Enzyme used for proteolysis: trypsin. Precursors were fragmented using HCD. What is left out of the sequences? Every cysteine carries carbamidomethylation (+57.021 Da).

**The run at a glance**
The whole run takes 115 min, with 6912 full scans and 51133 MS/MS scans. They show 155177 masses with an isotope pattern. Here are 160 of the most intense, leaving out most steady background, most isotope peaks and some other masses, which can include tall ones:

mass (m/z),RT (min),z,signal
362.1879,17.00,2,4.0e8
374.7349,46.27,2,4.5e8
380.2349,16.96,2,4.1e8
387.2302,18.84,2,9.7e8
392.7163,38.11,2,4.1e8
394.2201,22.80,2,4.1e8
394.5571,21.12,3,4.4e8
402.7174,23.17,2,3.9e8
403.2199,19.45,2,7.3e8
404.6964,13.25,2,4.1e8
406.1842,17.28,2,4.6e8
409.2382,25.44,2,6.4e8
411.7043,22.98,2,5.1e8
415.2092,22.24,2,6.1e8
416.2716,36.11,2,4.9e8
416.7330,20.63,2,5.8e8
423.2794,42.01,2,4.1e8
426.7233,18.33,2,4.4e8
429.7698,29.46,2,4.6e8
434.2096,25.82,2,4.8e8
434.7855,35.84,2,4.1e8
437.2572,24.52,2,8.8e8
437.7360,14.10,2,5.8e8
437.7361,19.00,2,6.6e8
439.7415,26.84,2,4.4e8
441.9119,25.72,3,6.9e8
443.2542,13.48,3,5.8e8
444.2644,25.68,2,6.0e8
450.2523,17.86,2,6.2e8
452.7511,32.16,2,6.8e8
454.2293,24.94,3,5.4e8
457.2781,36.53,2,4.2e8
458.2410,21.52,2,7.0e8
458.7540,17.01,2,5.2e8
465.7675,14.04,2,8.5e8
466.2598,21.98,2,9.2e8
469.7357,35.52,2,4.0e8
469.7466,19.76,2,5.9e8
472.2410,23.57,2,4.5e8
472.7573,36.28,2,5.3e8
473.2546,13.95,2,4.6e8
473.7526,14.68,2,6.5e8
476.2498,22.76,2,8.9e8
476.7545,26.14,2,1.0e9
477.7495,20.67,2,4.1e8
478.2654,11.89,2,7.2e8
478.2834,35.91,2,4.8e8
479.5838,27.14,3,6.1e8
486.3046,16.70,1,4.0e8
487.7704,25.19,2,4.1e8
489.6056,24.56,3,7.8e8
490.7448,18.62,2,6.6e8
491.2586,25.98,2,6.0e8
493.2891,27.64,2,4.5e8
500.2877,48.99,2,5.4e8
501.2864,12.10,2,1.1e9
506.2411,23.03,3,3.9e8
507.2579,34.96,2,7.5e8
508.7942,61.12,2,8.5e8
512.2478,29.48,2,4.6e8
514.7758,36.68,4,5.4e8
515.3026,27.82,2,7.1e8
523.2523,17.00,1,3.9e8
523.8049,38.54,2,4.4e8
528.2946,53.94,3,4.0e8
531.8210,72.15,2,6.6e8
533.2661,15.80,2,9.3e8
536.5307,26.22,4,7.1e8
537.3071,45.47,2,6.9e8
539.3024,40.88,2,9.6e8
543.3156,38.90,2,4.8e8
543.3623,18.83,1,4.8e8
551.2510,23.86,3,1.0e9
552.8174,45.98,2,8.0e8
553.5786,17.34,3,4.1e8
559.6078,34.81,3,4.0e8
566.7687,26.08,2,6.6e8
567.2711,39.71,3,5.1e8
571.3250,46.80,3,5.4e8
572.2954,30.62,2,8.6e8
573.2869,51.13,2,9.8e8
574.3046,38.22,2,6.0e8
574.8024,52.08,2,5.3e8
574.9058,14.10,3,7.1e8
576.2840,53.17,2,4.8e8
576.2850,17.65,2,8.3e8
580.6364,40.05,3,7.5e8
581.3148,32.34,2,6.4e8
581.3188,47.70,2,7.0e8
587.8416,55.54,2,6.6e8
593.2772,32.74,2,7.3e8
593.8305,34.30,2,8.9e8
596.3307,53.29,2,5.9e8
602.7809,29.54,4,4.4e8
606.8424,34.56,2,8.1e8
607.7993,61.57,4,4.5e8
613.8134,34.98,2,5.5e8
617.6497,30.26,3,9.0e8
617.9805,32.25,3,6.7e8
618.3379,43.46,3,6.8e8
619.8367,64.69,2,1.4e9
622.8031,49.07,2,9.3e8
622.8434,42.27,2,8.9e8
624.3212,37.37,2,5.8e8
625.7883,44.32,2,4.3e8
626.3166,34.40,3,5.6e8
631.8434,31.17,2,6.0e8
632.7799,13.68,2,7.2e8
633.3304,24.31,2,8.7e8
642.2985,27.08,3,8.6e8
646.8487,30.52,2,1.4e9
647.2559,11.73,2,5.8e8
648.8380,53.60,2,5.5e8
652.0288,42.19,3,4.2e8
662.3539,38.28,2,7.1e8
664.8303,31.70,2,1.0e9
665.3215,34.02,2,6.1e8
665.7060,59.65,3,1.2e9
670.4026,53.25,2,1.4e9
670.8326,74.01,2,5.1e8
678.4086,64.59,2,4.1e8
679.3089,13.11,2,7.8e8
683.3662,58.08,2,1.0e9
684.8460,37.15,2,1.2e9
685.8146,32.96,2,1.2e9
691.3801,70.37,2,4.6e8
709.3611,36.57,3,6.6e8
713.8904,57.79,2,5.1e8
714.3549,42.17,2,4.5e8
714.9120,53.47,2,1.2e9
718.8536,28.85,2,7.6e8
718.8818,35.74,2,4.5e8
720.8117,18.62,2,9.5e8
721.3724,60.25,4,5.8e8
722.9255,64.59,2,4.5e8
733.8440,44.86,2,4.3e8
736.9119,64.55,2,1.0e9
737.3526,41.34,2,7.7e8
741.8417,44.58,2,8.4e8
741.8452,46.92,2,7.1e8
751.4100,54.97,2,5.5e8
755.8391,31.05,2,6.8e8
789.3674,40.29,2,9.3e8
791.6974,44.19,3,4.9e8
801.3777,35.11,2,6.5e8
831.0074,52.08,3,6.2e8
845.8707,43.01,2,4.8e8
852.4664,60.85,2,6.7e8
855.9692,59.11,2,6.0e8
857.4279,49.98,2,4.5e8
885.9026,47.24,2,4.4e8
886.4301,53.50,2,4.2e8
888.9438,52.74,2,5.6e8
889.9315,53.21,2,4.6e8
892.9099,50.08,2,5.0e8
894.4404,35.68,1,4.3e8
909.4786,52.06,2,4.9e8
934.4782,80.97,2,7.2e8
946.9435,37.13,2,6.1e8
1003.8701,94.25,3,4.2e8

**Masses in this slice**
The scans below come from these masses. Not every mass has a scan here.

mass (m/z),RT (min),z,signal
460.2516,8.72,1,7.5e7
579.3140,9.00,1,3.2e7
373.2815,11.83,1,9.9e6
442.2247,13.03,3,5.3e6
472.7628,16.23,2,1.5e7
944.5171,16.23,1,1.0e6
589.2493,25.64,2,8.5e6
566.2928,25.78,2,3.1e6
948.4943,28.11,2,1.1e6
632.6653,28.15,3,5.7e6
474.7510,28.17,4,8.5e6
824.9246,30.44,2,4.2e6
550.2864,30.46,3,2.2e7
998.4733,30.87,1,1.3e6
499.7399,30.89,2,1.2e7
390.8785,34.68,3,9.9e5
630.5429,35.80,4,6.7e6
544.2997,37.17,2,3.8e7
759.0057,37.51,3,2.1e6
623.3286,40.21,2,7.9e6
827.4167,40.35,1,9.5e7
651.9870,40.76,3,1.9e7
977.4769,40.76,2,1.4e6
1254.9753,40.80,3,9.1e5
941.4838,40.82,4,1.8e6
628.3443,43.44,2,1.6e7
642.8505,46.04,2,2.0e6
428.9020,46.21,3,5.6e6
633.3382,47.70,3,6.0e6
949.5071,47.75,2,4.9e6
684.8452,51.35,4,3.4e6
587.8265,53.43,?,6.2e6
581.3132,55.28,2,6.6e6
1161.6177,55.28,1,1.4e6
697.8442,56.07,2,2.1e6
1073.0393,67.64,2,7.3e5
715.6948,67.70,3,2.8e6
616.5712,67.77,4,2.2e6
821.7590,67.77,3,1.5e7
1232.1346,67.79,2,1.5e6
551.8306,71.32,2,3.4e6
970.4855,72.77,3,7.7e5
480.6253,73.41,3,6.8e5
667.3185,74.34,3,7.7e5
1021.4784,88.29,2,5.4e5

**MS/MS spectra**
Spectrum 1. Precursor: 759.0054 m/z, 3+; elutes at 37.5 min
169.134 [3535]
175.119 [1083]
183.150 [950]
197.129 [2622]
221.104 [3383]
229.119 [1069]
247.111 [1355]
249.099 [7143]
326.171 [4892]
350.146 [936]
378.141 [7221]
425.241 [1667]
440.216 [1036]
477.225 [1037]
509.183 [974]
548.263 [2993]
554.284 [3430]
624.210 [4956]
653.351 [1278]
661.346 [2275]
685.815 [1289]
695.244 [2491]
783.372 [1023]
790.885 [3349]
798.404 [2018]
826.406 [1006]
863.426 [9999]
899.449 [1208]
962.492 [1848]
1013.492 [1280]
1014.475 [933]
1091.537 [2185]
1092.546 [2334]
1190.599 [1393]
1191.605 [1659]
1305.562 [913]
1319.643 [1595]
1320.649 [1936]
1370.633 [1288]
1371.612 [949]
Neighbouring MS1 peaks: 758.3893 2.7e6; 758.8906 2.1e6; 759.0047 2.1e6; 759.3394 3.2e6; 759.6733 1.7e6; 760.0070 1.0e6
Annotated peaks: 175.119 y1 +R, 477.225 y4 +NMG, 548.263 y5 +A, 661.346 y6 +L, 798.404 y7 +H, 899.449 y8 +T, 1013.492 y9 +N, 1370.633 y12 +NDQ, 685.815 y12++, 790.885 y14++ +PI, 826.406 y15++ +A, 249.099 b2 +(-17.03)-QH, 378.141 b3 +E, 509.183 b4 +M, 624.210 b5 +D, 695.244 b6 +A, 221.104 a2, 350.146 a3, 440.216 int(PIND)
Peptide call: (-17.03)-QHEMDAPINDQNTHLANMGR, 0.99
Likely interfering peptide: PVEVEVPPTTYER (2+), giving 197.129 b2, 326.171 b3, 425.241 b4, 554.284 b5, 653.351 b6, 863.426 y7, 962.492 y8, 1091.537 y9, 1190.599 y10, 1319.643 y11

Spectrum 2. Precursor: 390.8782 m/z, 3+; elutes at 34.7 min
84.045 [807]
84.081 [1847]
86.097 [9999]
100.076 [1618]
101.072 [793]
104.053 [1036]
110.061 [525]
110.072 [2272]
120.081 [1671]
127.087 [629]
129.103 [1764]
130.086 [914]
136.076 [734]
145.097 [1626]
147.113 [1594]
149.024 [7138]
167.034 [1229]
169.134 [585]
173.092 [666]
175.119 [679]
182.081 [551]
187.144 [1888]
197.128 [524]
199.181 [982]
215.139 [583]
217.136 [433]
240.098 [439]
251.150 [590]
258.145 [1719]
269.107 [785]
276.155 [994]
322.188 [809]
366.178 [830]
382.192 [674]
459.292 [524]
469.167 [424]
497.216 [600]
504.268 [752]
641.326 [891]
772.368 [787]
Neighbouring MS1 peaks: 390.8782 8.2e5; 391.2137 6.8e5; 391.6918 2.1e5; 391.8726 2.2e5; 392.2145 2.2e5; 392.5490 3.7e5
Annotated peaks: 147.113 y1 +K, 276.155 y2 +E, 504.268 y4 +LD, 641.326 y5 +H, 772.368 y6 +M, 173.092 b2 +AT, 129.103 y1-H2O, 130.086 y1-NH3, 258.145 y2-H2O, 145.097 a2, 187.144 int(TL-CO), 197.128 int(TL-H2O), 215.139 int(TL), 251.150 int(HL), 269.107 int(MH), 366.178 int(HLD), 382.192 int(LMH), 497.216 int(MHLD), 84.045 imm. E-H2O, 84.081 imm. K-NH3, 86.097 imm. L/I, 104.053 imm. M, 110.072 imm. H
Peptide call: ATLLMHLDEK, 0.99

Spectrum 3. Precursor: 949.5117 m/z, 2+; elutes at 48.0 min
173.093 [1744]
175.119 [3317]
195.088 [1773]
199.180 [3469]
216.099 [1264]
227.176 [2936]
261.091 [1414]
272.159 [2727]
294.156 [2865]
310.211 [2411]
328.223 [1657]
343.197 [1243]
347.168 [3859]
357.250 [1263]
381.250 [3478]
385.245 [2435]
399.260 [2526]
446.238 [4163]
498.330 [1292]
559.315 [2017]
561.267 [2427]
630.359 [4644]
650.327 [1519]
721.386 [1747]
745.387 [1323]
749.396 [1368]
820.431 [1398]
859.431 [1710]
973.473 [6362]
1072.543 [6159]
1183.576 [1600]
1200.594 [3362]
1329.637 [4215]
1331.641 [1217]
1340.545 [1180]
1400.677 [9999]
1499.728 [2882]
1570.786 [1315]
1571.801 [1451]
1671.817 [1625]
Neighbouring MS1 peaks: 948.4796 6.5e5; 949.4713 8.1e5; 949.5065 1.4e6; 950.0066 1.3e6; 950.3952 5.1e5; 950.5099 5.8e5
Annotated peaks: 175.119 y1 +R, 347.168 y3 +GD, 446.238 y4 +V, 559.315 y5 +I, 630.359 y6 +A, 745.387 y7 +D, 859.431 y8 +N, 973.473 y9 +N, 1072.543 y10 +V, 1200.594 y11 +Q, 1329.637 y12 +E, 1400.677 y13 +A, 1499.728 y14 +V, 1570.786 y15 +A, 1671.817 y16 +T, 227.176 b2 +LI, 328.223 b3 +T, 399.260 b4 +A, 498.330 b5 +V, 1183.576 y11-NH3, 310.211 b3-H2O, 381.250 b4-H2O, 199.180 a2, 173.093 int(TA), 272.159 int(TAV), 343.197 int(TAVA), 385.245 int(ITAV), 1571.801 y15 M+1
Peptide call: LITAVAEQVNNDAIVGDR, 0.90

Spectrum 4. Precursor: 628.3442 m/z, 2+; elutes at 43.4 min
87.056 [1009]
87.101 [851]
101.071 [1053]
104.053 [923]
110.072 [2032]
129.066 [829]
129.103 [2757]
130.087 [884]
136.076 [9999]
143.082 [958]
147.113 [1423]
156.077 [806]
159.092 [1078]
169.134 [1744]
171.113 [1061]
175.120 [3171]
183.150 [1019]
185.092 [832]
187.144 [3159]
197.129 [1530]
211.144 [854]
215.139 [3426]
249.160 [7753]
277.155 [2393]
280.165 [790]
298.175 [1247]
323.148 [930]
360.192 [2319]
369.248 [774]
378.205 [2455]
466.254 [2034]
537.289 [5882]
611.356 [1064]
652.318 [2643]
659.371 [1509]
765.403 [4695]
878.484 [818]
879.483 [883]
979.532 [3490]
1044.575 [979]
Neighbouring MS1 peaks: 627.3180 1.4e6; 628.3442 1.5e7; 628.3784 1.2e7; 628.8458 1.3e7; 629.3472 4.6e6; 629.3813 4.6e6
Annotated peaks: 175.120 y1 +R, 466.254 y4 +PGH, 537.289 y5 +A, 652.318 y6 +D, 765.403 y7 +I, 878.484 y8 +I, 979.532 y9 +T, 277.155 b2 +YI, 378.205 b3 +T, 360.192 b3-H2O, 249.160 a2, 187.144 int(IT-CO), 197.129 int(IT-H2O), 215.139 int(IT), 110.072 imm. H, 136.076 imm. Y, 879.483 y8 M+1
Peptide call: YITIIDAPGHR, 0.99

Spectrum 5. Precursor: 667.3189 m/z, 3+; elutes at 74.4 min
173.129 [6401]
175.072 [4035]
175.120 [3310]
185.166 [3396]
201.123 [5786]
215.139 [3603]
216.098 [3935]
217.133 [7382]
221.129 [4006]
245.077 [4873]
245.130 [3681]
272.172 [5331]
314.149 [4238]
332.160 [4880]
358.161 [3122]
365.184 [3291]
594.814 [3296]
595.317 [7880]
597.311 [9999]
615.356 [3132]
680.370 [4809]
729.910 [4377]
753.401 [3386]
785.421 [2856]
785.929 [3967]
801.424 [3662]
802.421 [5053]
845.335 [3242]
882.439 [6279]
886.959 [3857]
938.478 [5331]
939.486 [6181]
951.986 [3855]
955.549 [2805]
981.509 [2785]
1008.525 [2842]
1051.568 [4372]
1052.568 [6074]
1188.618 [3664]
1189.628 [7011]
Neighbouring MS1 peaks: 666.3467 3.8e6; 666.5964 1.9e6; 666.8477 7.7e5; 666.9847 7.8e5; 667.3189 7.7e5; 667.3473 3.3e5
Annotated peaks: 365.184 y3 +SMK, 753.401 y6 +FLQ, 882.439 y7 +E, 981.509 y8 +V, 216.098 b2 +SQ
Peptide call: SQAQSCENLVEFLQSMK at M+1, 0.85; or anything else, 0.15

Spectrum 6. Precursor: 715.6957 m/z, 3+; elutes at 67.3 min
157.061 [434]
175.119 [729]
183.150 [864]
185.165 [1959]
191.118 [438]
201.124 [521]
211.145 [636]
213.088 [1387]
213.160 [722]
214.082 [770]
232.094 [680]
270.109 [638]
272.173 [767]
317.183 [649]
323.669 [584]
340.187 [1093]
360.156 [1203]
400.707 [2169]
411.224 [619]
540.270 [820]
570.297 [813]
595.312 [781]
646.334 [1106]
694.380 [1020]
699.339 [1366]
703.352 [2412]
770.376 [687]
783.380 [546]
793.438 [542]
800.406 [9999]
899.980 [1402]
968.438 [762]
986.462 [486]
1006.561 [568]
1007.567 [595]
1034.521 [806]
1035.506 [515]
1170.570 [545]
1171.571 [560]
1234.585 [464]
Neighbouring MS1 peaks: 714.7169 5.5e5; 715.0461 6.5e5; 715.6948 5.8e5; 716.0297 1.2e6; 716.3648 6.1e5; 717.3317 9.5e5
Annotated peaks: 175.119 y1 +R, 272.173 y2 +P, 646.334 y5 +PNY, 323.669 y5++, 703.352 y6 +G, 800.406 y7 +P, 400.707 y7++, 1234.585 y11, 213.160 b2 +IV, 783.380 y7-NH3, 185.165 a2, 183.150 int(PL-CO), 211.145 int(PL), 213.088 int(PD), 340.187 int(PLE), 360.156 int(PDF), 411.224 int(PLEA), 540.270 int(PLEAE), 570.297 int(PDFPL), 699.339 int(PDFPLE)
Peptide call: IVPDFPLEAESFPGPNYPR, 0.90

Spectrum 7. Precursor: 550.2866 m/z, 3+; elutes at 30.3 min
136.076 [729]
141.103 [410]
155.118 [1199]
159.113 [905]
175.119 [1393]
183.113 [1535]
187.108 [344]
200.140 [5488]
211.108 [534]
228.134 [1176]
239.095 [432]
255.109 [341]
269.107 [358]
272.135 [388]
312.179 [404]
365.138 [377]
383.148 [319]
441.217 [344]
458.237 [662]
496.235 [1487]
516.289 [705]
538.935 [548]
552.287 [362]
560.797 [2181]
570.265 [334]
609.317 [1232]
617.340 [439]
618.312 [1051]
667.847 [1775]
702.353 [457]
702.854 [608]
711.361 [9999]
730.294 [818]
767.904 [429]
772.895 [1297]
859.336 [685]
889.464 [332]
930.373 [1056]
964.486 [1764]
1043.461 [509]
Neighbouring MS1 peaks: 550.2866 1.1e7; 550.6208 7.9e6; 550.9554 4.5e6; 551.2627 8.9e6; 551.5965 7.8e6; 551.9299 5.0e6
Annotated peaks: 175.119 y1 +R, 516.289 y4 +NLN, 617.340 y5 +T, 964.486 y8 +PSY, 560.797 y9++ +R, 618.312 y10++ +D, 667.847 y11++ +V, 711.361 y12++ +S, 767.904 y13++ +L, 228.134 b2 +NL, 272.135 y2-NH3, 552.287 y9-NH3++, 702.353 y12-H2O++, 702.854 y12-NH3++, 211.108 b2-NH3, 200.140 a2, 159.113 int(SV-CO), 187.108 int(SV), 458.237 int(SVDR), 136.076 imm. Y
Peptide call: NLSVDRPSYTNLNR, 0.99
Likely interfering peptide: HMNILLAECEEHR (3+), giving 269.107 b2, 312.179 y2, 383.148 b3, 496.235 b4, 570.265 y4, 609.317 b5, 730.294 y5, 859.336 y6, 930.373 y7, 1043.461 y8

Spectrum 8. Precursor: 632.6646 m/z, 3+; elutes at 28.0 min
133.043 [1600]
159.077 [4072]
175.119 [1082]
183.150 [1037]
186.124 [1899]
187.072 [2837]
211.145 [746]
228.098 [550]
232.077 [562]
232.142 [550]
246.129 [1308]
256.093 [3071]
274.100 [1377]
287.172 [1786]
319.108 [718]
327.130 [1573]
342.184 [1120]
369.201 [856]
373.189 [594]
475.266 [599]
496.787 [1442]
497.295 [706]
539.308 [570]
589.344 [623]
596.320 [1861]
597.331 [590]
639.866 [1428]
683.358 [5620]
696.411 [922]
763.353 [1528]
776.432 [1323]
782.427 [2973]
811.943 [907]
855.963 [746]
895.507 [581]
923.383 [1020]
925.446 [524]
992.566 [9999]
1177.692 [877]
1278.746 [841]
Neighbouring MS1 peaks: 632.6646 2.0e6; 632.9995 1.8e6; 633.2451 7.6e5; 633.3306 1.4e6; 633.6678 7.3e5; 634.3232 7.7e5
Annotated peaks: 175.119 y1 +R, 232.142 y2 +G, 369.201 y3 +H, 539.308 y5 +GI, 596.320 y6 +G, 683.358 y7 +S, 342.184 y7++, 782.427 y8 +V, 895.507 y9 +I, 992.566 y10 +P, 496.787 y10++, 1177.692 y12 +GK, 589.344 y12++, 1278.746 y13 +T, 639.866 y13++, 696.411 y14++ +I, 776.432 y15++ +C, 811.943 y16++ +A, 187.072 b2 +DA, 274.100 b3 +S, 256.093 b3-H2O, 327.130 b4-H2O, 159.077 a2, 183.150 int(PI-CO), 186.124 int(GK), 211.145 int(PI), 232.077 int(AC), 287.172 int(TGK), 319.108 int(SAC), 133.043 imm. C(cam)
Peptide call: DASACITGKPIVSGGIHGR, 0.99

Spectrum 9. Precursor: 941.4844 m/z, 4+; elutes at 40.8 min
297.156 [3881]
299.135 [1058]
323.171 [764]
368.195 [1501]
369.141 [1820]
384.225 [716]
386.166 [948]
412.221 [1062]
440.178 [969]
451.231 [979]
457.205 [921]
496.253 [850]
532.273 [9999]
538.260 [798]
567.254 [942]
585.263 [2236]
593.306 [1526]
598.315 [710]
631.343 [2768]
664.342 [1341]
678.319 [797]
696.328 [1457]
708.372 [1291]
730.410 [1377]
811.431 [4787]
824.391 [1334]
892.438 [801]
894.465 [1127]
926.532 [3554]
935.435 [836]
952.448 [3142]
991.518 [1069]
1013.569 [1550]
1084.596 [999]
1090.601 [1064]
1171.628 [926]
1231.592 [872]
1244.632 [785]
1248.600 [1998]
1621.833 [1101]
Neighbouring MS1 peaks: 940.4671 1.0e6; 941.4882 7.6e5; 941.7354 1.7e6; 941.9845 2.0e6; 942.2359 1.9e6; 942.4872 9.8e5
Annotated peaks: 532.273 y5, 631.343 y6 +V, 730.410 y7 +V, 926.532 y9 +PV, 1013.569 y10 +S, 1084.596 y11 +A, 1171.628 y12 +S, 811.431 y16++, 386.166 b3 +QEQ, 457.205 b4 +A, 585.263 b5 +Q, 824.391 b8 +PAA, 952.448 b9 +Q, 1248.600 b12 +PAQ, 369.141 b3-NH3, 440.178 b4-NH3, 567.254 b5-H2O, 297.156 int(AQP), 299.135 int(PSN), 323.171 int(PPQ), 368.195 int(AQPA), 412.221 int(PSNI), 451.231 int(PPQQ), 538.260 int(PPQQS), 593.306 int(PAQPAQ)
Peptide call: QEQAQPAAQPAQPAQPSNIVSPPQQSASPVVVPSNSK, 0.90

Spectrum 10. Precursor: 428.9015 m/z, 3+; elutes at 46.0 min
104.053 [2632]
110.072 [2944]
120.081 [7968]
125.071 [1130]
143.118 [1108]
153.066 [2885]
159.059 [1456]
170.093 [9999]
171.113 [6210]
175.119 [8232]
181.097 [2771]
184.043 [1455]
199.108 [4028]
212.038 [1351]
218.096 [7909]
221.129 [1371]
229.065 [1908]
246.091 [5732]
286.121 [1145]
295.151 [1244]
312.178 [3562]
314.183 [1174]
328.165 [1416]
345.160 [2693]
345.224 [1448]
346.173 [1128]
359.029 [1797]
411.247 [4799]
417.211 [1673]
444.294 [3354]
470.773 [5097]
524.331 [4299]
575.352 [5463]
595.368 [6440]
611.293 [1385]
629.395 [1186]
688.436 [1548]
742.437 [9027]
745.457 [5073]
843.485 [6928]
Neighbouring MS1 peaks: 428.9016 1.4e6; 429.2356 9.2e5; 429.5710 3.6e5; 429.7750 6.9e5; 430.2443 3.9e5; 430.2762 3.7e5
Annotated peaks: 175.119 y1 +R, 312.178 y2 +H, 411.247 y3 +V, 524.331 y4 +L, 595.368 y5 +A, 742.437 y6 +F, 843.485 y7 +T, 470.773 y8++ +P, 314.183 y8+++, 246.091 b2 +NM, 345.160 b3 +V, 295.151 y2-NH3, 229.065 b2-NH3, 218.096 a2, 171.113 int(PT-CO), 181.097 int(PT-H2O), 199.108 int(PT), 417.211 int(PTFA), 104.053 imm. M, 110.072 imm. H, 120.081 imm. F
Peptide call: NMVPTFALVHR, 0.99

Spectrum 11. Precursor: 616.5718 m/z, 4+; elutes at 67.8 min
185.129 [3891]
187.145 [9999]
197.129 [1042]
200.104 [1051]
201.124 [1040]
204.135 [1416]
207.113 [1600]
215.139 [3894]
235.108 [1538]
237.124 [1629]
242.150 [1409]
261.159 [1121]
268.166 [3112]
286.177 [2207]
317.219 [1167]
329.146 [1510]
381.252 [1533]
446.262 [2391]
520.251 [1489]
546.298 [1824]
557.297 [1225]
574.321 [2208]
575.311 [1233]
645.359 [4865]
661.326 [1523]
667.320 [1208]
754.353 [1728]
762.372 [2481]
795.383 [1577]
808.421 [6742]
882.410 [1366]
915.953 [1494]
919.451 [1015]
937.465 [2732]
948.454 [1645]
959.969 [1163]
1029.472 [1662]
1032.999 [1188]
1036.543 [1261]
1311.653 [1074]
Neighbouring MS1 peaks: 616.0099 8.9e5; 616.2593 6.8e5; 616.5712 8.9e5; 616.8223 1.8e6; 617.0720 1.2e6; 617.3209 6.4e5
Annotated peaks: 317.219 y3 +AVK, 446.262 y4 +E, 574.321 y5 +Q, 645.359 y6 +A, 808.421 y7 +Y, 937.465 y8 +E, 1311.653 y11 +FQV, 915.953 y16++, 1032.999 y18++ +FS, 185.129 b2 +AI, 286.177 b3 +T, 557.297 y5-NH3, 919.451 y8-H2O, 268.166 b3-H2O, 381.252 b4-H2O, 187.145 int(IT-CO), 197.129 int(IT-H2O), 200.104 int(AQ), 207.113 int(FS-CO), 215.139 int(IT), 235.108 int(FS), 261.159 int(IF), 329.146 int(AQE), 520.251 int(PDGHL), 667.320 int(PDGHLF)
Peptide call: AITIFSPDGHLFQVEYAQEAVK, 0.99

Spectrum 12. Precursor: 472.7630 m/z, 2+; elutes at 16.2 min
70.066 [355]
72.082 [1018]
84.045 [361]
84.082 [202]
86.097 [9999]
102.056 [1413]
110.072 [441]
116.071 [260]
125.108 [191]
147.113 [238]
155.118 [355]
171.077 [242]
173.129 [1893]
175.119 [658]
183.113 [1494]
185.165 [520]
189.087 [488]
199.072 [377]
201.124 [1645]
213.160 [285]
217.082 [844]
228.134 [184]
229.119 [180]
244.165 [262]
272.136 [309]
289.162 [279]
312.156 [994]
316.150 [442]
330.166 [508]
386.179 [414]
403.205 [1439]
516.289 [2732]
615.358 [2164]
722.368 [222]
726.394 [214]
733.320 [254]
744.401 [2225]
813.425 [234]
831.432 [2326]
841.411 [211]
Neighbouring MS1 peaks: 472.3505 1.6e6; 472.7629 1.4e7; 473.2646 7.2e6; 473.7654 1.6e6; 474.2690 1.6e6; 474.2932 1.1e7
Annotated peaks: 175.119 y1 +R, 289.162 y2 +N, 403.205 y3 +N, 516.289 y4 +I, 615.358 y5 +V, 744.401 y6 +E, 831.432 y7 +S, 201.124 b2 +LS, 330.166 b3 +E, 272.136 y2-NH3, 386.179 y3-NH3, 726.394 y6-H2O, 813.425 y7-H2O, 183.113 b2-H2O, 312.156 b3-H2O, 173.129 a2, 185.165 int(VI-CO), 189.087 int(SE-CO), 199.072 int(SE-H2O), 213.160 int(VI), 217.082 int(SE), 228.134 int(IN), 229.119 int(EV), 316.150 int(SEV), 72.082 imm. V, 84.045 imm. E-H2O, 86.097 imm. L/I, 102.056 imm. E
Peptide call: LSEVINNR, 0.99

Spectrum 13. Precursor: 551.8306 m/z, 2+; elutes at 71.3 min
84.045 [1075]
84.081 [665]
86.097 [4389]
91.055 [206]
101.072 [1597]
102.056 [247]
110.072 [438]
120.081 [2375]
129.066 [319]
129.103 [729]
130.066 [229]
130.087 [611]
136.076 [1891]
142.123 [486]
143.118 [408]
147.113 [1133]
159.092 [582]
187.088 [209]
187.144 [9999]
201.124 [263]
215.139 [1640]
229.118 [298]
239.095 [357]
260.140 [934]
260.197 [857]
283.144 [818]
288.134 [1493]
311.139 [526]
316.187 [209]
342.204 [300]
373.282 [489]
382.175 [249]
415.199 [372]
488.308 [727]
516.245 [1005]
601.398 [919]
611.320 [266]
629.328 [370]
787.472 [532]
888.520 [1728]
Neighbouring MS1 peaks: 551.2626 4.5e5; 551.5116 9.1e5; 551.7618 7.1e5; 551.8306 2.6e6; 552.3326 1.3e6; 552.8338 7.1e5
Annotated peaks: 147.113 y1 +K, 260.197 y2 +L, 373.282 y3 +I, 488.308 y4 +D, 601.398 y5 +I, 787.472 y6 +W, 888.520 y7 +T, 215.139 b2 +TI, 316.187 b3 +T, 129.103 y1-H2O, 130.087 y1-NH3, 187.144 a2, 201.124 int(ID-CO), 229.118 int(ID), 260.140 int(TW-CO), 288.134 int(TW), 342.204 int(IDI), 415.199 int(WID), 516.245 int(TWID), 84.081 imm. K-NH3, 86.097 imm. L/I, 159.092 imm. W
Peptide call: TITWIDILK, 0.99

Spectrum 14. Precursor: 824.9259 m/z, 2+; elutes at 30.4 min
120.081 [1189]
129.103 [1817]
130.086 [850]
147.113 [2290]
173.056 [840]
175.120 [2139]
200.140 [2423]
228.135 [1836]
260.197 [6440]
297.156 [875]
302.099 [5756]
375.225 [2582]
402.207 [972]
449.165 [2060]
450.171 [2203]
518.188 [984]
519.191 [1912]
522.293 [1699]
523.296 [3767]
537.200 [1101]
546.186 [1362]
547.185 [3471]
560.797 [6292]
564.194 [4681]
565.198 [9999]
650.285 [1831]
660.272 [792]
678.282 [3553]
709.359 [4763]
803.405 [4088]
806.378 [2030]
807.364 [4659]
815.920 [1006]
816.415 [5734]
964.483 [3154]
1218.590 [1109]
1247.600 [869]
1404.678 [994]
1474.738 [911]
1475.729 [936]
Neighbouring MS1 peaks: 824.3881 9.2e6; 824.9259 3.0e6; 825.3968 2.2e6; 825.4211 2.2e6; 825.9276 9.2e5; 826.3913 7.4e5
The same neutral mass as scan 7, at another charge and at about the same time. The peaks in common include scan 7's b2, y1, y8 and y9++.
Annotated peaks: 175.120 y1 +R, 964.483 y8, 560.797 y9++ +R, 228.135 b2 +NL, 1247.600 b11, 1474.738 b13 +LN, 1218.590 y10-NH3, 1404.678 y12-NH3, 297.156 b3-H2O, 200.140 a2, 815.920 parent-H2O++, 816.415 parent-NH3++, 1475.729 b13 M+1
Peptide call: NLSVDRPSYTNLNR, 0.90

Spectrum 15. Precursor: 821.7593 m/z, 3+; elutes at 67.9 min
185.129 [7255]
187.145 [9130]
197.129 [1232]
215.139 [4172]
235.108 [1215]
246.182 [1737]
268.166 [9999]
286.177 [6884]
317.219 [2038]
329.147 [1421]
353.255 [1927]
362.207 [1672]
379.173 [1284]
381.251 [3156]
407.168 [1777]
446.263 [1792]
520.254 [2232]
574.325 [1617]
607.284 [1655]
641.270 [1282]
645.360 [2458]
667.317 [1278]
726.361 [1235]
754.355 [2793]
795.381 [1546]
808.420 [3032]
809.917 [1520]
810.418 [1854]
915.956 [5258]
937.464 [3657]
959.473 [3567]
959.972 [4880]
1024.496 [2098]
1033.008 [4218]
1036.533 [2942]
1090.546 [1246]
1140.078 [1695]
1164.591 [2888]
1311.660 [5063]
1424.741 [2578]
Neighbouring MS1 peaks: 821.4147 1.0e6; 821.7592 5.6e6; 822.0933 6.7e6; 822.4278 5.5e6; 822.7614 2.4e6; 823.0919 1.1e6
Same neutral mass as scan 11, at another charge and at about the same time. The peaks in common include that scan's y4, y5, y6, y7, y8, y11, y16++ and y18++.
Annotated peaks: 246.182 y2 +VK, 317.219 y3 +A, 446.263 y4 +E, 574.325 y5 +Q, 645.360 y6 +A, 808.420 y7 +Y, 937.464 y8 +E, 1036.533 y9 +V, 1164.591 y10 +Q, 1311.660 y11 +F, 1424.741 y12 +L, 809.917 y14++ +GH, 915.956 y16++ +PD, 959.473 y17++ +S, 1033.008 y18++ +F, 1140.078 y20++ +TI, 185.129 b2 +AI, 286.177 b3 +T, 1024.496 y18-NH3++, 268.166 b3-H2O, 381.251 b4-H2O, 187.145 int(IT-CO), 197.129 int(IT-H2O), 215.139 int(IT), 235.108 int(FS), 329.147 int(AQE), 362.207 int(TIF), 407.168 int(PDGH), 520.254 int(PDGHL), 667.317 int(PDGHLF), 810.418 y14++ M+1, 959.972 y17++ M+1
Peptide call: AITIFSPDGHLFQVEYAQEAVK, 0.99

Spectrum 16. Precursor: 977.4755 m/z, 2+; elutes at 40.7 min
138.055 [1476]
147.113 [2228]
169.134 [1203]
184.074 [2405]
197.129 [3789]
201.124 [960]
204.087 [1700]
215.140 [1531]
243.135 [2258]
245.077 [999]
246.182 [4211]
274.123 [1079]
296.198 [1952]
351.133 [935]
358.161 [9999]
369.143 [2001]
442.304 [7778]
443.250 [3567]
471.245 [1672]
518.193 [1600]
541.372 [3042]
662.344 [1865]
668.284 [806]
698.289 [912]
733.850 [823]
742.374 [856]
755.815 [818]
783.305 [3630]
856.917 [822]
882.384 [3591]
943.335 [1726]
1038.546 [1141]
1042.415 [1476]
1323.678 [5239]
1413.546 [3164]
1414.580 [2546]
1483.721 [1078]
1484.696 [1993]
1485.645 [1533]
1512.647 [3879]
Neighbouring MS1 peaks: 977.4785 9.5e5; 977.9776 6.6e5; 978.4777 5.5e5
Annotated peaks: 147.113 y1 +K, 246.182 y2 +V, 442.304 y4 +PV, 541.372 y5 +V, 1038.546 y9, 1323.678 y12 +PST, 662.344 y12++, 1483.721 y13 +C, 243.135 b2 +LE, 358.161 b3 +D, 471.245 b4 +I, 1512.647 b13, 733.850 y13-NH3++, 698.289 b12-H2O++, 215.140 a2, 443.250 a4, 169.134 int(VP-CO), 197.129 int(VP), 245.077 int(ED), 274.123 int(IC), 296.198 int(VPV), 518.193 int(EDIC), 668.284 int(PSTHNM)
Peptide call: LEDICPSTHNMDVPVVK, 0.99

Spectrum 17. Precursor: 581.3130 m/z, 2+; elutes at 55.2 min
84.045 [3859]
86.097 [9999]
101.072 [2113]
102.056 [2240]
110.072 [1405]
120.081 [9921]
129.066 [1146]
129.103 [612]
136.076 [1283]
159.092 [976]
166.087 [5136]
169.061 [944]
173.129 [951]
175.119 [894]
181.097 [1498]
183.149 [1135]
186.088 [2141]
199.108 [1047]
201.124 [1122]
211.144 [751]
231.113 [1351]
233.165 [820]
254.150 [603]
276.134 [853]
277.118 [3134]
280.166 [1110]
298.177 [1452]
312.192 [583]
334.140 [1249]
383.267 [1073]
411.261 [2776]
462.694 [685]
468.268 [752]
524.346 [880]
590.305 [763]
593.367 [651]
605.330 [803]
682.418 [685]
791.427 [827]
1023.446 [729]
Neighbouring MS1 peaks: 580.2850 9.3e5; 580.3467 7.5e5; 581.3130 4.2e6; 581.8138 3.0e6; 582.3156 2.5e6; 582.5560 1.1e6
Annotated peaks: 166.087 y1 +F, 211.144 b2 +IP, 312.192 b3 +T, 411.261 b4 +V, 524.346 b5 +I, 682.418 b7 +SA, 276.134 y2-H2O, 277.118 y2-NH3, 334.140 y3-NH3, 593.367 b6-H2O, 183.149 a2, 383.267 a4, 173.129 int(TV-CO), 181.097 int(PT-H2O), 186.088 int(GQ), 199.108 int(PT), 201.124 int(TV), 280.166 int(PTV-H2O), 298.177 int(PTV), 84.045 imm. E-H2O, 86.097 imm. L/I, 101.072 imm. Q, 102.056 imm. E, 120.081 imm. F
Peptide call: IPTVISAEGQF, 0.99

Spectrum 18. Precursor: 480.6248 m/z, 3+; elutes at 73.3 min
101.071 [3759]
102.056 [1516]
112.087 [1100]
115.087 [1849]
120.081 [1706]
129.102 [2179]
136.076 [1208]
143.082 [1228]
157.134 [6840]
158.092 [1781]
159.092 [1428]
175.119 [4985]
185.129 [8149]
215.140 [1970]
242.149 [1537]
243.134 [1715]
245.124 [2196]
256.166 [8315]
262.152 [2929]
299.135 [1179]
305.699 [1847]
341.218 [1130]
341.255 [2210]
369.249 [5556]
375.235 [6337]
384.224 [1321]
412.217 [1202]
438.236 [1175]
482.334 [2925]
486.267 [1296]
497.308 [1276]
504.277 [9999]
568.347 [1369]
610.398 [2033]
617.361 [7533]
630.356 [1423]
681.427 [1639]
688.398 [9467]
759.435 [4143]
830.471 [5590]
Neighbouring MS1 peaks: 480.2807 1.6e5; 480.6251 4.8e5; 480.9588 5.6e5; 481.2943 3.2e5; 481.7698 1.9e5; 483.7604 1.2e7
Annotated peaks: 175.119 y1 +R, 262.152 y2 +S, 375.235 y3 +L, 504.277 y4 +E, 617.361 y5 +L, 688.398 y6 +A, 759.435 y7 +A, 830.471 y8 +A, 185.129 b2 +LA, 256.166 b3 +A, 369.249 b4 +L, 482.334 b5 +L, 610.398 b6 +Q, 681.427 b7 +A, 158.092 y1-NH3, 245.124 y2-NH3, 486.267 y4-H2O, 157.134 a2, 341.255 a4, 115.087 int(AA-CO), 143.082 int(AA), 215.140 int(LE-CO), 242.149 int(LQ), 243.134 int(LE), 384.224 int(LQAA), 101.071 imm. Q, 102.056 imm. E, 112.087 imm. R-NH3
Peptide call: LAALLQAAALELSR, 0.99

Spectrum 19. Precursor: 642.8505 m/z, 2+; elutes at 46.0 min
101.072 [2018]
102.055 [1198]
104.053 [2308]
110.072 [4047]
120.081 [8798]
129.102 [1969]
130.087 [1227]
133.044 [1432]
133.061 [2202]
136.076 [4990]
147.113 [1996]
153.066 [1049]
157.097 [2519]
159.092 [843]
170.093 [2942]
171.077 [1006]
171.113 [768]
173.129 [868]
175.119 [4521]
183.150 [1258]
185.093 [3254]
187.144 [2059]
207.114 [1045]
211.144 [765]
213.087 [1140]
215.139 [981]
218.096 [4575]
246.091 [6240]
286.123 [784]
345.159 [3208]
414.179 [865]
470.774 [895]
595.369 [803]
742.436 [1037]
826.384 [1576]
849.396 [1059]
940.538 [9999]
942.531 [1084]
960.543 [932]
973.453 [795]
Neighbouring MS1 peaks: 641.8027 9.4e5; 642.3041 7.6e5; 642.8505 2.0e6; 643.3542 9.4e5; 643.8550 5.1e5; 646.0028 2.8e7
Same neutral mass as scan 10, at another charge and at about the same time. The peaks in common include that scan's b2, b3, y1, y5, y6 and y8++.
Annotated peaks: 175.119 y1 +R, 595.369 y5, 742.436 y6 +F, 940.538 y8 +PT, 470.774 y8++, 246.091 b2 +NM, 345.159 b3 +V, 218.096 a2, 104.053 imm. M, 110.072 imm. H, 120.081 imm. F
Peptide call: NMVPTFALVHR, 0.99

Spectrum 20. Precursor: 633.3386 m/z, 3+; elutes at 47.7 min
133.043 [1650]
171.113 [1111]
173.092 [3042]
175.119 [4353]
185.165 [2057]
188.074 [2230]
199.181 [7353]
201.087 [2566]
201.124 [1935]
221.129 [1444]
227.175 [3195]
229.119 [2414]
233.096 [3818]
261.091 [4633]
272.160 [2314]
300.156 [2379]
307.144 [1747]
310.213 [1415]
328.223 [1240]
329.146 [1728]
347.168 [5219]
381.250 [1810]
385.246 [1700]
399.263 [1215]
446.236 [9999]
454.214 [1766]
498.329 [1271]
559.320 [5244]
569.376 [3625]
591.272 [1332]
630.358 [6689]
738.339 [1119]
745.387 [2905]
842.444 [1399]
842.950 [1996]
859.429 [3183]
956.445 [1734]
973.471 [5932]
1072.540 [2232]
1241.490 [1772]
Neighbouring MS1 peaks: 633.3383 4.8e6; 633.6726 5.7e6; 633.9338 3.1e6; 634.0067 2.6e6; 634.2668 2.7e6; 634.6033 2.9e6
The same neutral mass as scan 3, at another charge and at about the same time. The peaks in common include scan 3's y3, y4, y5, y6, y7, y8, y9 and y10.
Annotated peaks: 175.119 y1 +R, 347.168 y3 +GD, 446.236 y4 +V, 559.320 y5 +I, 630.358 y6 +A, 745.387 y7 +D, 859.429 y8 +N, 973.471 y9 +N, 1072.540 y10 +V, 227.175 b2 +LI, 328.223 b3 +T, 399.263 b4 +A, 498.329 b5 +V, 956.445 y9-NH3, 310.213 b3-H2O, 381.250 b4-H2O, 199.181 a2, 171.113 int(AV), 173.092 int(TA), 201.087 int(AE), 272.160 int(TAV), 300.156 int(VAE), 329.146 int(AEQ), 385.246 int(ITAV)
Peptide call: LITAVAEQVNNDAIVGDR, 0.99
Likely interfering peptide: MEVEAVCNNDFHFCK (3+), giving 261.091 b2, 307.144 y2, 454.214 y3, 591.272 y4, 738.339 y5, 1241.490 y9

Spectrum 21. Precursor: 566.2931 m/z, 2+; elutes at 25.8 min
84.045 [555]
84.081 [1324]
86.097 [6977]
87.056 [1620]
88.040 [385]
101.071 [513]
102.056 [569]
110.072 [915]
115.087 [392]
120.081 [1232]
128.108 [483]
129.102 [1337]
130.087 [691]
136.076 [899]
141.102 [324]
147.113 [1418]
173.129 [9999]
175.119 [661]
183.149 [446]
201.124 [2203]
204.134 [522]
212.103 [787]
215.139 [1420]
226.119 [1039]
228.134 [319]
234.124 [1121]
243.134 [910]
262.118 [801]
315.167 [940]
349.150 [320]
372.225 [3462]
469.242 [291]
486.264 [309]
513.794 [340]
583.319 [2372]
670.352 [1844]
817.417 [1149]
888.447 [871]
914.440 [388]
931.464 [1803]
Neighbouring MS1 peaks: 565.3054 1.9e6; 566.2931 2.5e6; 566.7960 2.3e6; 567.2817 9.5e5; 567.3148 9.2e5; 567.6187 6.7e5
Annotated peaks: 147.113 y1 +K, 372.225 y3 +PQ, 486.264 y4 +N, 583.319 y5 +P, 670.352 y6 +S, 817.417 y7 +F, 931.464 y8 +N, 201.124 b2 +SI, 315.167 b3 +N, 129.102 y1-H2O, 130.087 y1-NH3, 469.242 y4-NH3, 914.440 y8-NH3, 173.129 a2, 212.103 int(PN), 226.119 int(PQ), 228.134 int(IN), 234.124 int(NF-CO), 262.118 int(NF), 349.150 int(NFS), 84.045 imm. Q-NH3, 84.081 imm. K-NH3, 86.097 imm. L/I, 87.056 imm. N, 101.071 imm. Q, 120.081 imm. F
Peptide call: SINFSPNPQK, 0.99

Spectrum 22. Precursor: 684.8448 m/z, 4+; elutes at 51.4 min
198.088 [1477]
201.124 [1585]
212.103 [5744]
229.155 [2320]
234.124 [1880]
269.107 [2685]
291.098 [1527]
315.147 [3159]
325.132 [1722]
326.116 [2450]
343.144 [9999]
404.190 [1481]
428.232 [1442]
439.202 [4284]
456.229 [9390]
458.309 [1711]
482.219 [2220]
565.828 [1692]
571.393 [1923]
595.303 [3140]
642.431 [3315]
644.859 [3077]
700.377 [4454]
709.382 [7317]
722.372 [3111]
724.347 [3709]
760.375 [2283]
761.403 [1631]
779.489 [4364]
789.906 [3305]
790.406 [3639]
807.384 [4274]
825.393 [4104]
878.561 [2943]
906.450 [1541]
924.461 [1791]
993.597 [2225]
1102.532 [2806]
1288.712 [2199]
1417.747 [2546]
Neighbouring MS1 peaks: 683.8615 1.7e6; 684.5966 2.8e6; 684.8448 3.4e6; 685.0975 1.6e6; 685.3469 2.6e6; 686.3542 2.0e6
Annotated peaks: 458.309 y4, 571.393 y5 +L, 642.431 y6 +A, 779.489 y7 +H, 878.561 y8 +V, 906.450 y16++, 269.107 b2 +HM, 482.219 b4 +VN, 595.303 b5 +L, 724.347 b6 +E, 825.393 b7 +T, 924.461 b8 +V, 789.906 y14-H2O++, 807.384 b7-H2O, 790.406 y14-H2O++ M+1
Peptide call: HMVNLETVNTYEGTH(+15.99)DVHALILGR at M+1, 0.99

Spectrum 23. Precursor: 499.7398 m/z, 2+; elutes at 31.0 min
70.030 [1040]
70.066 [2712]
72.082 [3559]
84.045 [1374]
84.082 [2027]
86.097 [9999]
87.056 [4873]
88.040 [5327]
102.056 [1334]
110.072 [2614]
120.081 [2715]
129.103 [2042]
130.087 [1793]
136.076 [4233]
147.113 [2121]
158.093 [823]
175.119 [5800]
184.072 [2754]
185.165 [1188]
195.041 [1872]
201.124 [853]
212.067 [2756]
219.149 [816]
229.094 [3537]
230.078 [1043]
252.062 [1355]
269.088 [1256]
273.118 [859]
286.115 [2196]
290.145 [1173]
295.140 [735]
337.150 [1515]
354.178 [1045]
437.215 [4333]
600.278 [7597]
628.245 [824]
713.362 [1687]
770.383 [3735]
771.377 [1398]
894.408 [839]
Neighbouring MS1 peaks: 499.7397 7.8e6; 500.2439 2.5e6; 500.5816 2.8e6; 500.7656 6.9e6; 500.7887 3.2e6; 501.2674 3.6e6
Annotated peaks: 175.119 y1 +R, 290.145 y2 +D, 437.215 y3 +F, 600.278 y4 +Y, 713.362 y5 +L, 770.383 y6 +G, 229.094 b2 +NN, 286.115 b3 +G, 158.093 y1-NH3, 273.118 y2-NH3, 212.067 b2-NH3, 269.088 b3-NH3, 87.056 a1, 86.097 imm. L/I, 88.040 imm. D, 120.081 imm. F, 136.076 imm. Y
Peptide call: NNGLYFDR, 0.99

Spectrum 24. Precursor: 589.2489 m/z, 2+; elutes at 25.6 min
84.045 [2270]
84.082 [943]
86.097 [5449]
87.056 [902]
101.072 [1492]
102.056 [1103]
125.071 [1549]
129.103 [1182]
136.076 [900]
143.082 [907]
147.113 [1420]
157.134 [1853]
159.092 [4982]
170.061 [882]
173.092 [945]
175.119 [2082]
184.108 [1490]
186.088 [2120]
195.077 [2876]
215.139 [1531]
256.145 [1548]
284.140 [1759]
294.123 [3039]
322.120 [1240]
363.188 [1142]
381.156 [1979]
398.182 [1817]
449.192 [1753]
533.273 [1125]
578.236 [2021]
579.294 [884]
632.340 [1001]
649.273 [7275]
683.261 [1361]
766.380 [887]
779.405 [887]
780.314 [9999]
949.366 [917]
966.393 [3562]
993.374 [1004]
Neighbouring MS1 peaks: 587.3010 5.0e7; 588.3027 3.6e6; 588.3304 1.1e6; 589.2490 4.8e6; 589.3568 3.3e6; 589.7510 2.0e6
Annotated peaks: 175.119 y1 +R, 449.192 y3 +NC, 578.236 y4 +E, 649.273 y5 +A, 780.314 y6 +M, 966.393 y7 +W, 398.182 b3 +NPW, 949.366 y7-NH3, 195.077 b2-NH3, 381.156 b3-NH3, 87.056 a1, 184.108 a2, 256.145 int(PW-CO), 284.140 int(PW), 84.045 imm. E-H2O, 102.056 imm. E, 159.092 imm. W
Peptide call: NPWMAENCR, 0.99

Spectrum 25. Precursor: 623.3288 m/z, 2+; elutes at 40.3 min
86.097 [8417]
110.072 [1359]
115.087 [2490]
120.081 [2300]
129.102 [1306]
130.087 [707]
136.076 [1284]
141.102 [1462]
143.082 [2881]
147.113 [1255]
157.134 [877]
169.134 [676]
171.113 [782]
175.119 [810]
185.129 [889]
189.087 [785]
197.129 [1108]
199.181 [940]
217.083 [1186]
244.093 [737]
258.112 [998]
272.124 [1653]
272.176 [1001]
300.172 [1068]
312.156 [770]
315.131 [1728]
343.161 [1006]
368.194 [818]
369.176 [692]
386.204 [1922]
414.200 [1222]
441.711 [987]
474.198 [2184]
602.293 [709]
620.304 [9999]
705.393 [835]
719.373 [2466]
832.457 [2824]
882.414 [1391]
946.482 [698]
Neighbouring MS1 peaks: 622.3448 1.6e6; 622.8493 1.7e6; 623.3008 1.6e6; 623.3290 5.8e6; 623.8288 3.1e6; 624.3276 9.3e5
Annotated peaks: 147.113 y1 +K, 620.304 y6, 719.373 y7 +V, 832.457 y8 +I, 143.082 b2 +AA, 258.112 b3 +D, 315.131 b4 +G, 414.200 b5 +V, 129.102 y1-H2O, 130.087 y1-NH3, 602.293 y6-H2O, 705.393 b8-H2O, 115.087 a2, 386.204 a5, 169.134 int(VP-CO), 197.129 int(VP), 244.093 int(ADG), 272.124 int(DGV), 343.161 int(ADGV), 474.198 int(PGGFD), 86.097 imm. L/I, 120.081 imm. F
Peptide call: AADGVIVPGGFDK, 0.99

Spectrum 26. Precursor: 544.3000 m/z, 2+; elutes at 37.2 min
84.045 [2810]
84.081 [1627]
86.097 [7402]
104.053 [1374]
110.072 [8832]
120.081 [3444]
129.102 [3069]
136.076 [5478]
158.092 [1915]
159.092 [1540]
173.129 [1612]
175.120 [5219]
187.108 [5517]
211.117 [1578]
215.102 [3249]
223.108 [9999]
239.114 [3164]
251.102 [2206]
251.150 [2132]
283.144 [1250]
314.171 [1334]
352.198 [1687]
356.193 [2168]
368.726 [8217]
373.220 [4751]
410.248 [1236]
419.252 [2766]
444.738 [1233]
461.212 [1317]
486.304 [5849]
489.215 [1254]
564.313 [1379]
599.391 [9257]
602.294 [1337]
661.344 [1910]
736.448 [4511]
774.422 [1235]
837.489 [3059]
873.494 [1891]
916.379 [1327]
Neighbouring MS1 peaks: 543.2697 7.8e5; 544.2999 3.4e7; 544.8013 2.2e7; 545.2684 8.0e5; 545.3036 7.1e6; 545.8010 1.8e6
Annotated peaks: 175.120 y1 +R, 373.220 y3 +PT, 486.304 y4 +L, 599.391 y5 +L, 736.448 y6 +H, 368.726 y6++, 837.489 y7 +T, 419.252 y7++, 251.102 b2 +SY, 489.215 b4 +TH, 602.294 b5 +L, 158.092 y1-NH3, 356.193 y3-NH3, 410.248 y7-H2O++, 223.108 a2, 461.212 a4, 211.117 int(TH-CO), 239.114 int(TH), 251.150 int(HL), 352.198 int(THL), 86.097 imm. L/I, 110.072 imm. H, 136.076 imm. Y
Peptide call: SYTHLLPTR, 0.99

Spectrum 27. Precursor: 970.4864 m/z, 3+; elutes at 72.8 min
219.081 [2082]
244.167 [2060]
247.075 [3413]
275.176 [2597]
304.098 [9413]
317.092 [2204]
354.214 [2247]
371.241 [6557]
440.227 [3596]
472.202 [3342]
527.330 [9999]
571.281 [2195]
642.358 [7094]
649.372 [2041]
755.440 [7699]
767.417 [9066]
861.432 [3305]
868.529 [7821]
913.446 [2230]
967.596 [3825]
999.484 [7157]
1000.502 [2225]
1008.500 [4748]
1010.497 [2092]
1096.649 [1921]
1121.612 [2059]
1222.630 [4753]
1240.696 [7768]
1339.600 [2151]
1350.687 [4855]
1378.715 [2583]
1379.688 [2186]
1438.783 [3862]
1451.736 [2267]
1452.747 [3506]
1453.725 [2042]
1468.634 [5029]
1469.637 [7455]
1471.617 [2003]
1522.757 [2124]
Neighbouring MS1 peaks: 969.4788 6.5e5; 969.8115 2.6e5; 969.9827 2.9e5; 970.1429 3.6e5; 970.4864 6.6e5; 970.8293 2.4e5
Annotated peaks: 371.241 y3 +PVR, 527.330 y5 +GV, 642.358 y6 +D, 755.440 y7 +I, 868.529 y8 +L, 967.596 y9 +V, 1096.649 y10 +E, 1240.696 y12 +SG, 1438.783 y14 +PT, 1339.600 b11, 1468.634 b12 +E, 354.214 y3-NH3, 317.092 b3-H2O, 472.202 int(PTSGE), 1469.637 b12 M+1
Peptide call: SSCIAMLEHFYEPTSGEVLIDGVPVR at M+3, 0.90

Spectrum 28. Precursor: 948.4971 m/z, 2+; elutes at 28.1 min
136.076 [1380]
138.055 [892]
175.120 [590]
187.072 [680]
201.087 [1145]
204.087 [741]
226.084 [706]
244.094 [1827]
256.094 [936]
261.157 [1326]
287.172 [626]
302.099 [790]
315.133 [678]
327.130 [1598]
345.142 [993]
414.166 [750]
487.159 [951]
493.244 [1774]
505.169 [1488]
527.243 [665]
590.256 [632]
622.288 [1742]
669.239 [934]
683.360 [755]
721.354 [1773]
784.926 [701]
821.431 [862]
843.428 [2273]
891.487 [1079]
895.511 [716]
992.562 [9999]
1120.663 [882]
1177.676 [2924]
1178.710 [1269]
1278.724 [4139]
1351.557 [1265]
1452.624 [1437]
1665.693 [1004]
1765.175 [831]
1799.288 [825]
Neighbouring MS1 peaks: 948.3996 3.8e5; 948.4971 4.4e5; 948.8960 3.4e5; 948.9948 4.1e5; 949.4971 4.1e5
Same neutral mass as scan 8, in a different charge state and at about the same time. Shared peaks include that scan's b2, y1, y7, y9, y10, y12 and y13.
Annotated peaks: 175.120 y1 +R, 683.360 y7, 895.511 y9 +IV, 992.562 y10 +P, 1120.663 y11 +K, 1177.676 y12 +G, 1278.724 y13 +T, 187.072 b2 +DA, 345.142 b4 +SA, 505.169 b5 +C, 256.094 b3-H2O, 327.130 b4-H2O, 487.159 b5-H2O, 287.172 int(TGK)
Peptide call: DASACITGKPIVSGGIHGR, 0.99

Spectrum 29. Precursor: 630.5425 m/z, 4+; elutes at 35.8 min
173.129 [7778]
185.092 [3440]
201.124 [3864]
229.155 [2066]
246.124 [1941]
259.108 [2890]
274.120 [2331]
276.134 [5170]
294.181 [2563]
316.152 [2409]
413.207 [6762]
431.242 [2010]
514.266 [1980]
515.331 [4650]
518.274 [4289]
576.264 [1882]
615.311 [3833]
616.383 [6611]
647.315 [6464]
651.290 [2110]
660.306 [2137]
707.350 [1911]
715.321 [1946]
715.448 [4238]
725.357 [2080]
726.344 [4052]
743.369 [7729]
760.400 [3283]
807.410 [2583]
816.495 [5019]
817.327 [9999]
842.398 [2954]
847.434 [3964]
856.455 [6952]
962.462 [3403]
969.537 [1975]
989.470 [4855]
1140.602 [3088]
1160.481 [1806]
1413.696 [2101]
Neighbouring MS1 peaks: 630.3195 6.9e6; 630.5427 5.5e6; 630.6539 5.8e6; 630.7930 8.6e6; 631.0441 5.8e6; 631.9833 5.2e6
Annotated peaks: 294.181 y2 +FK, 431.242 y3 +H, 518.274 y4 +S, 647.315 y5 +E, 760.400 y6 +L, 847.434 y7 +S, 962.462 y8 +D, 185.092 b2 +PS, 413.207 b4 +LD, 576.264 b5 +Y, 651.290 b12++, 715.321 b13++ +Q, 743.369 y6-NH3, 316.152 int(SLD)
Peptide call: PSLDYTSQTHGNQQDSLESHFK, 0.99

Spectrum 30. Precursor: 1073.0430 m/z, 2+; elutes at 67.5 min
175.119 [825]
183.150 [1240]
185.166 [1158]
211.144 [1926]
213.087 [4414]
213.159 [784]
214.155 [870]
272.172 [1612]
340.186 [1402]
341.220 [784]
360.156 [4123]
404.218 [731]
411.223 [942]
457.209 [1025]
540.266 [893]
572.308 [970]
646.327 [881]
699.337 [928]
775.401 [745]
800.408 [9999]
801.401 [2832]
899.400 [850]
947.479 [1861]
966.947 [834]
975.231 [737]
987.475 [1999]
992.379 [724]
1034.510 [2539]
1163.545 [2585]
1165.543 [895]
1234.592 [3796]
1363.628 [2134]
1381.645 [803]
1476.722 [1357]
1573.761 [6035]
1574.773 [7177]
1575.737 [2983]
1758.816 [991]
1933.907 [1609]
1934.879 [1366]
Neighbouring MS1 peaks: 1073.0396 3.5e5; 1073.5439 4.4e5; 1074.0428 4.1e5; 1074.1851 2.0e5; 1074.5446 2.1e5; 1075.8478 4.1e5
The same neutral mass as scan 6, at another charge and at about the same time. The peaks in common include scan 6's b2, y1, y2, y5, y7 and y11.
Annotated peaks: 175.119 y1 +R, 272.172 y2 +P, 646.327 y5 +PNY, 800.408 y7 +PG, 947.479 y8 +F, 1034.510 y9 +S, 1163.545 y10 +E, 1234.592 y11 +A, 1363.628 y12 +E, 1476.722 y13 +L, 1573.761 y14 +P, 966.947 y17++ +PDF, 213.159 b2 +IV, 572.308 b5 +PDF, 185.166 a2, 183.150 int(PL-CO), 211.144 int(PL), 213.087 int(PD), 340.186 int(PLE), 360.156 int(PDF), 411.223 int(PLEA), 457.209 int(PDFP), 540.266 int(PLEAE), 699.337 int(PDFPLE), 1574.773 y14 M+1
Peptide call: IVPDFPLEAESFPGPNYPR, 0.99

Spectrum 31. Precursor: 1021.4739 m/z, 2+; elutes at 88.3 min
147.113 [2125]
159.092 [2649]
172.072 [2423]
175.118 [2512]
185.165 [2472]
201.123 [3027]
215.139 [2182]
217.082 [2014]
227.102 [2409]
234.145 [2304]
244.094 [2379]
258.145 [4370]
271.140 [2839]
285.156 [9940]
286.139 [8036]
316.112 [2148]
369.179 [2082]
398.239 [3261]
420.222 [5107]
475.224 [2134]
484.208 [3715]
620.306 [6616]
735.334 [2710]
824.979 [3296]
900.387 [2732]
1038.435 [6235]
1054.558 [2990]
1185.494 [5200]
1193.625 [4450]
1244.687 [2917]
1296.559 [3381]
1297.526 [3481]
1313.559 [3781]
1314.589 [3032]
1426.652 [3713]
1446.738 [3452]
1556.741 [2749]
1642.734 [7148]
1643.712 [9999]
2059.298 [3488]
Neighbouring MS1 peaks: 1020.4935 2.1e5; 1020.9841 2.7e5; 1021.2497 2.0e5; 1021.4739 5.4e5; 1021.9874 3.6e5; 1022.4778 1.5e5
Annotated peaks: nothing assigned
Peptide call: unassigned

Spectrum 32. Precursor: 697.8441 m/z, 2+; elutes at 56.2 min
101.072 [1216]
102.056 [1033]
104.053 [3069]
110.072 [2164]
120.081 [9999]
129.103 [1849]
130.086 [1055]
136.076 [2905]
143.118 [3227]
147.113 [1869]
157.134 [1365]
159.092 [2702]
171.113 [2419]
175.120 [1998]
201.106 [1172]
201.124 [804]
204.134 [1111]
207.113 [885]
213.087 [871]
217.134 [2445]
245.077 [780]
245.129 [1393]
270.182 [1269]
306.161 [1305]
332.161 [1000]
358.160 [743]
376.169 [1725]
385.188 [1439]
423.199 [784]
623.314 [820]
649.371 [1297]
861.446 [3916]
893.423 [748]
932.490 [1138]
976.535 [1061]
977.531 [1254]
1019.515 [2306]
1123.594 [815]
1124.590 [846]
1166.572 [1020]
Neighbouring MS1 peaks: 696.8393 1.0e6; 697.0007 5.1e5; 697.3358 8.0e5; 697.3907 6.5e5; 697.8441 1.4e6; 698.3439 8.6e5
Annotated peaks: 147.113 y1 +K, 649.371 y5, 861.446 y7 +PD, 932.490 y8 +A, 1019.515 y9 +S, 376.169 b3 +MPF, 129.103 y1-H2O, 130.086 y1-NH3, 623.314 y11-H2O++, 358.160 b3-H2O, 201.106 a2, 213.087 int(PD), 217.134 int(PF-CO), 245.129 int(PF), 332.161 int(PFS), 101.072 imm. Q, 104.053 imm. M, 120.081 imm. F
Peptide call: MPFSAPDFNQLK, 0.99

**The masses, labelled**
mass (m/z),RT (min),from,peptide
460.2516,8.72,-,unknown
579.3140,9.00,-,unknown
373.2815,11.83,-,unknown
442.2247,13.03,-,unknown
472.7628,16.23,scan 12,LSEVINNR
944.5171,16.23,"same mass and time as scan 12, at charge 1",LSEVINNR
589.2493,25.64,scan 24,NPWMAENCR
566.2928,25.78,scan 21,SINFSPNPQK
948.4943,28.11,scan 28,DASACITGKPIVSGGIHGR
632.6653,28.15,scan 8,DASACITGKPIVSGGIHGR
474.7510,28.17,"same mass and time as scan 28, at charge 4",DASACITGKPIVSGGIHGR
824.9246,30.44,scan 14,NLSVDRPSYTNLNR
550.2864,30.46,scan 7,NLSVDRPSYTNLNR
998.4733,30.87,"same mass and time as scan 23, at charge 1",NNGLYFDR
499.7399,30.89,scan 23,NNGLYFDR
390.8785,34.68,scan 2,ATLLMHLDEK
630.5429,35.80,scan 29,PSLDYTSQTHGNQQDSLESHFK
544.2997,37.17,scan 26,SYTHLLPTR
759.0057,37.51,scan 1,(-17.03)-QHEMDAPINDQNTHLANMGR
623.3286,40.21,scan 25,AADGVIVPGGFDK
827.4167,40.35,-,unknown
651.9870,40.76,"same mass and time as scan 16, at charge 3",LEDICPSTHNMDVPVVK
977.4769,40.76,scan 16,LEDICPSTHNMDVPVVK
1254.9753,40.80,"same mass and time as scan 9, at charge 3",QEQAQPAAQPAQPAQPSNIVSPPQQSASPVVVPSNSK
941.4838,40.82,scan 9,QEQAQPAAQPAQPAQPSNIVSPPQQSASPVVVPSNSK
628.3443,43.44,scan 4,YITIIDAPGHR
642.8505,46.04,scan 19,NMVPTFALVHR
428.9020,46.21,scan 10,NMVPTFALVHR
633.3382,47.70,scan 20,LITAVAEQVNNDAIVGDR
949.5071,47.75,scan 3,LITAVAEQVNNDAIVGDR
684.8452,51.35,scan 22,HMVNLETVNTYEGTH(+15.99)DVHALILGR at M+1
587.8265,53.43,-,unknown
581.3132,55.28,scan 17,IPTVISAEGQF
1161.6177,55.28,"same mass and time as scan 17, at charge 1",IPTVISAEGQF
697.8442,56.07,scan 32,MPFSAPDFNQLK
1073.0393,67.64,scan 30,IVPDFPLEAESFPGPNYPR
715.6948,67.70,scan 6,IVPDFPLEAESFPGPNYPR
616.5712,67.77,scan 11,AITIFSPDGHLFQVEYAQEAVK
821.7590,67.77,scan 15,AITIFSPDGHLFQVEYAQEAVK
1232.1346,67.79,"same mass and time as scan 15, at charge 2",AITIFSPDGHLFQVEYAQEAVK
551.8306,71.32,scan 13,TITWIDILK
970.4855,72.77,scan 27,SSCIAMLEHFYEPTSGEVLIDGVPVR at M+3
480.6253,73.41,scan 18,LAALLQAAALELSR
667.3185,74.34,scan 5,SQAQSCENLVEFLQSMK at M+1
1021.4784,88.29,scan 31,unknown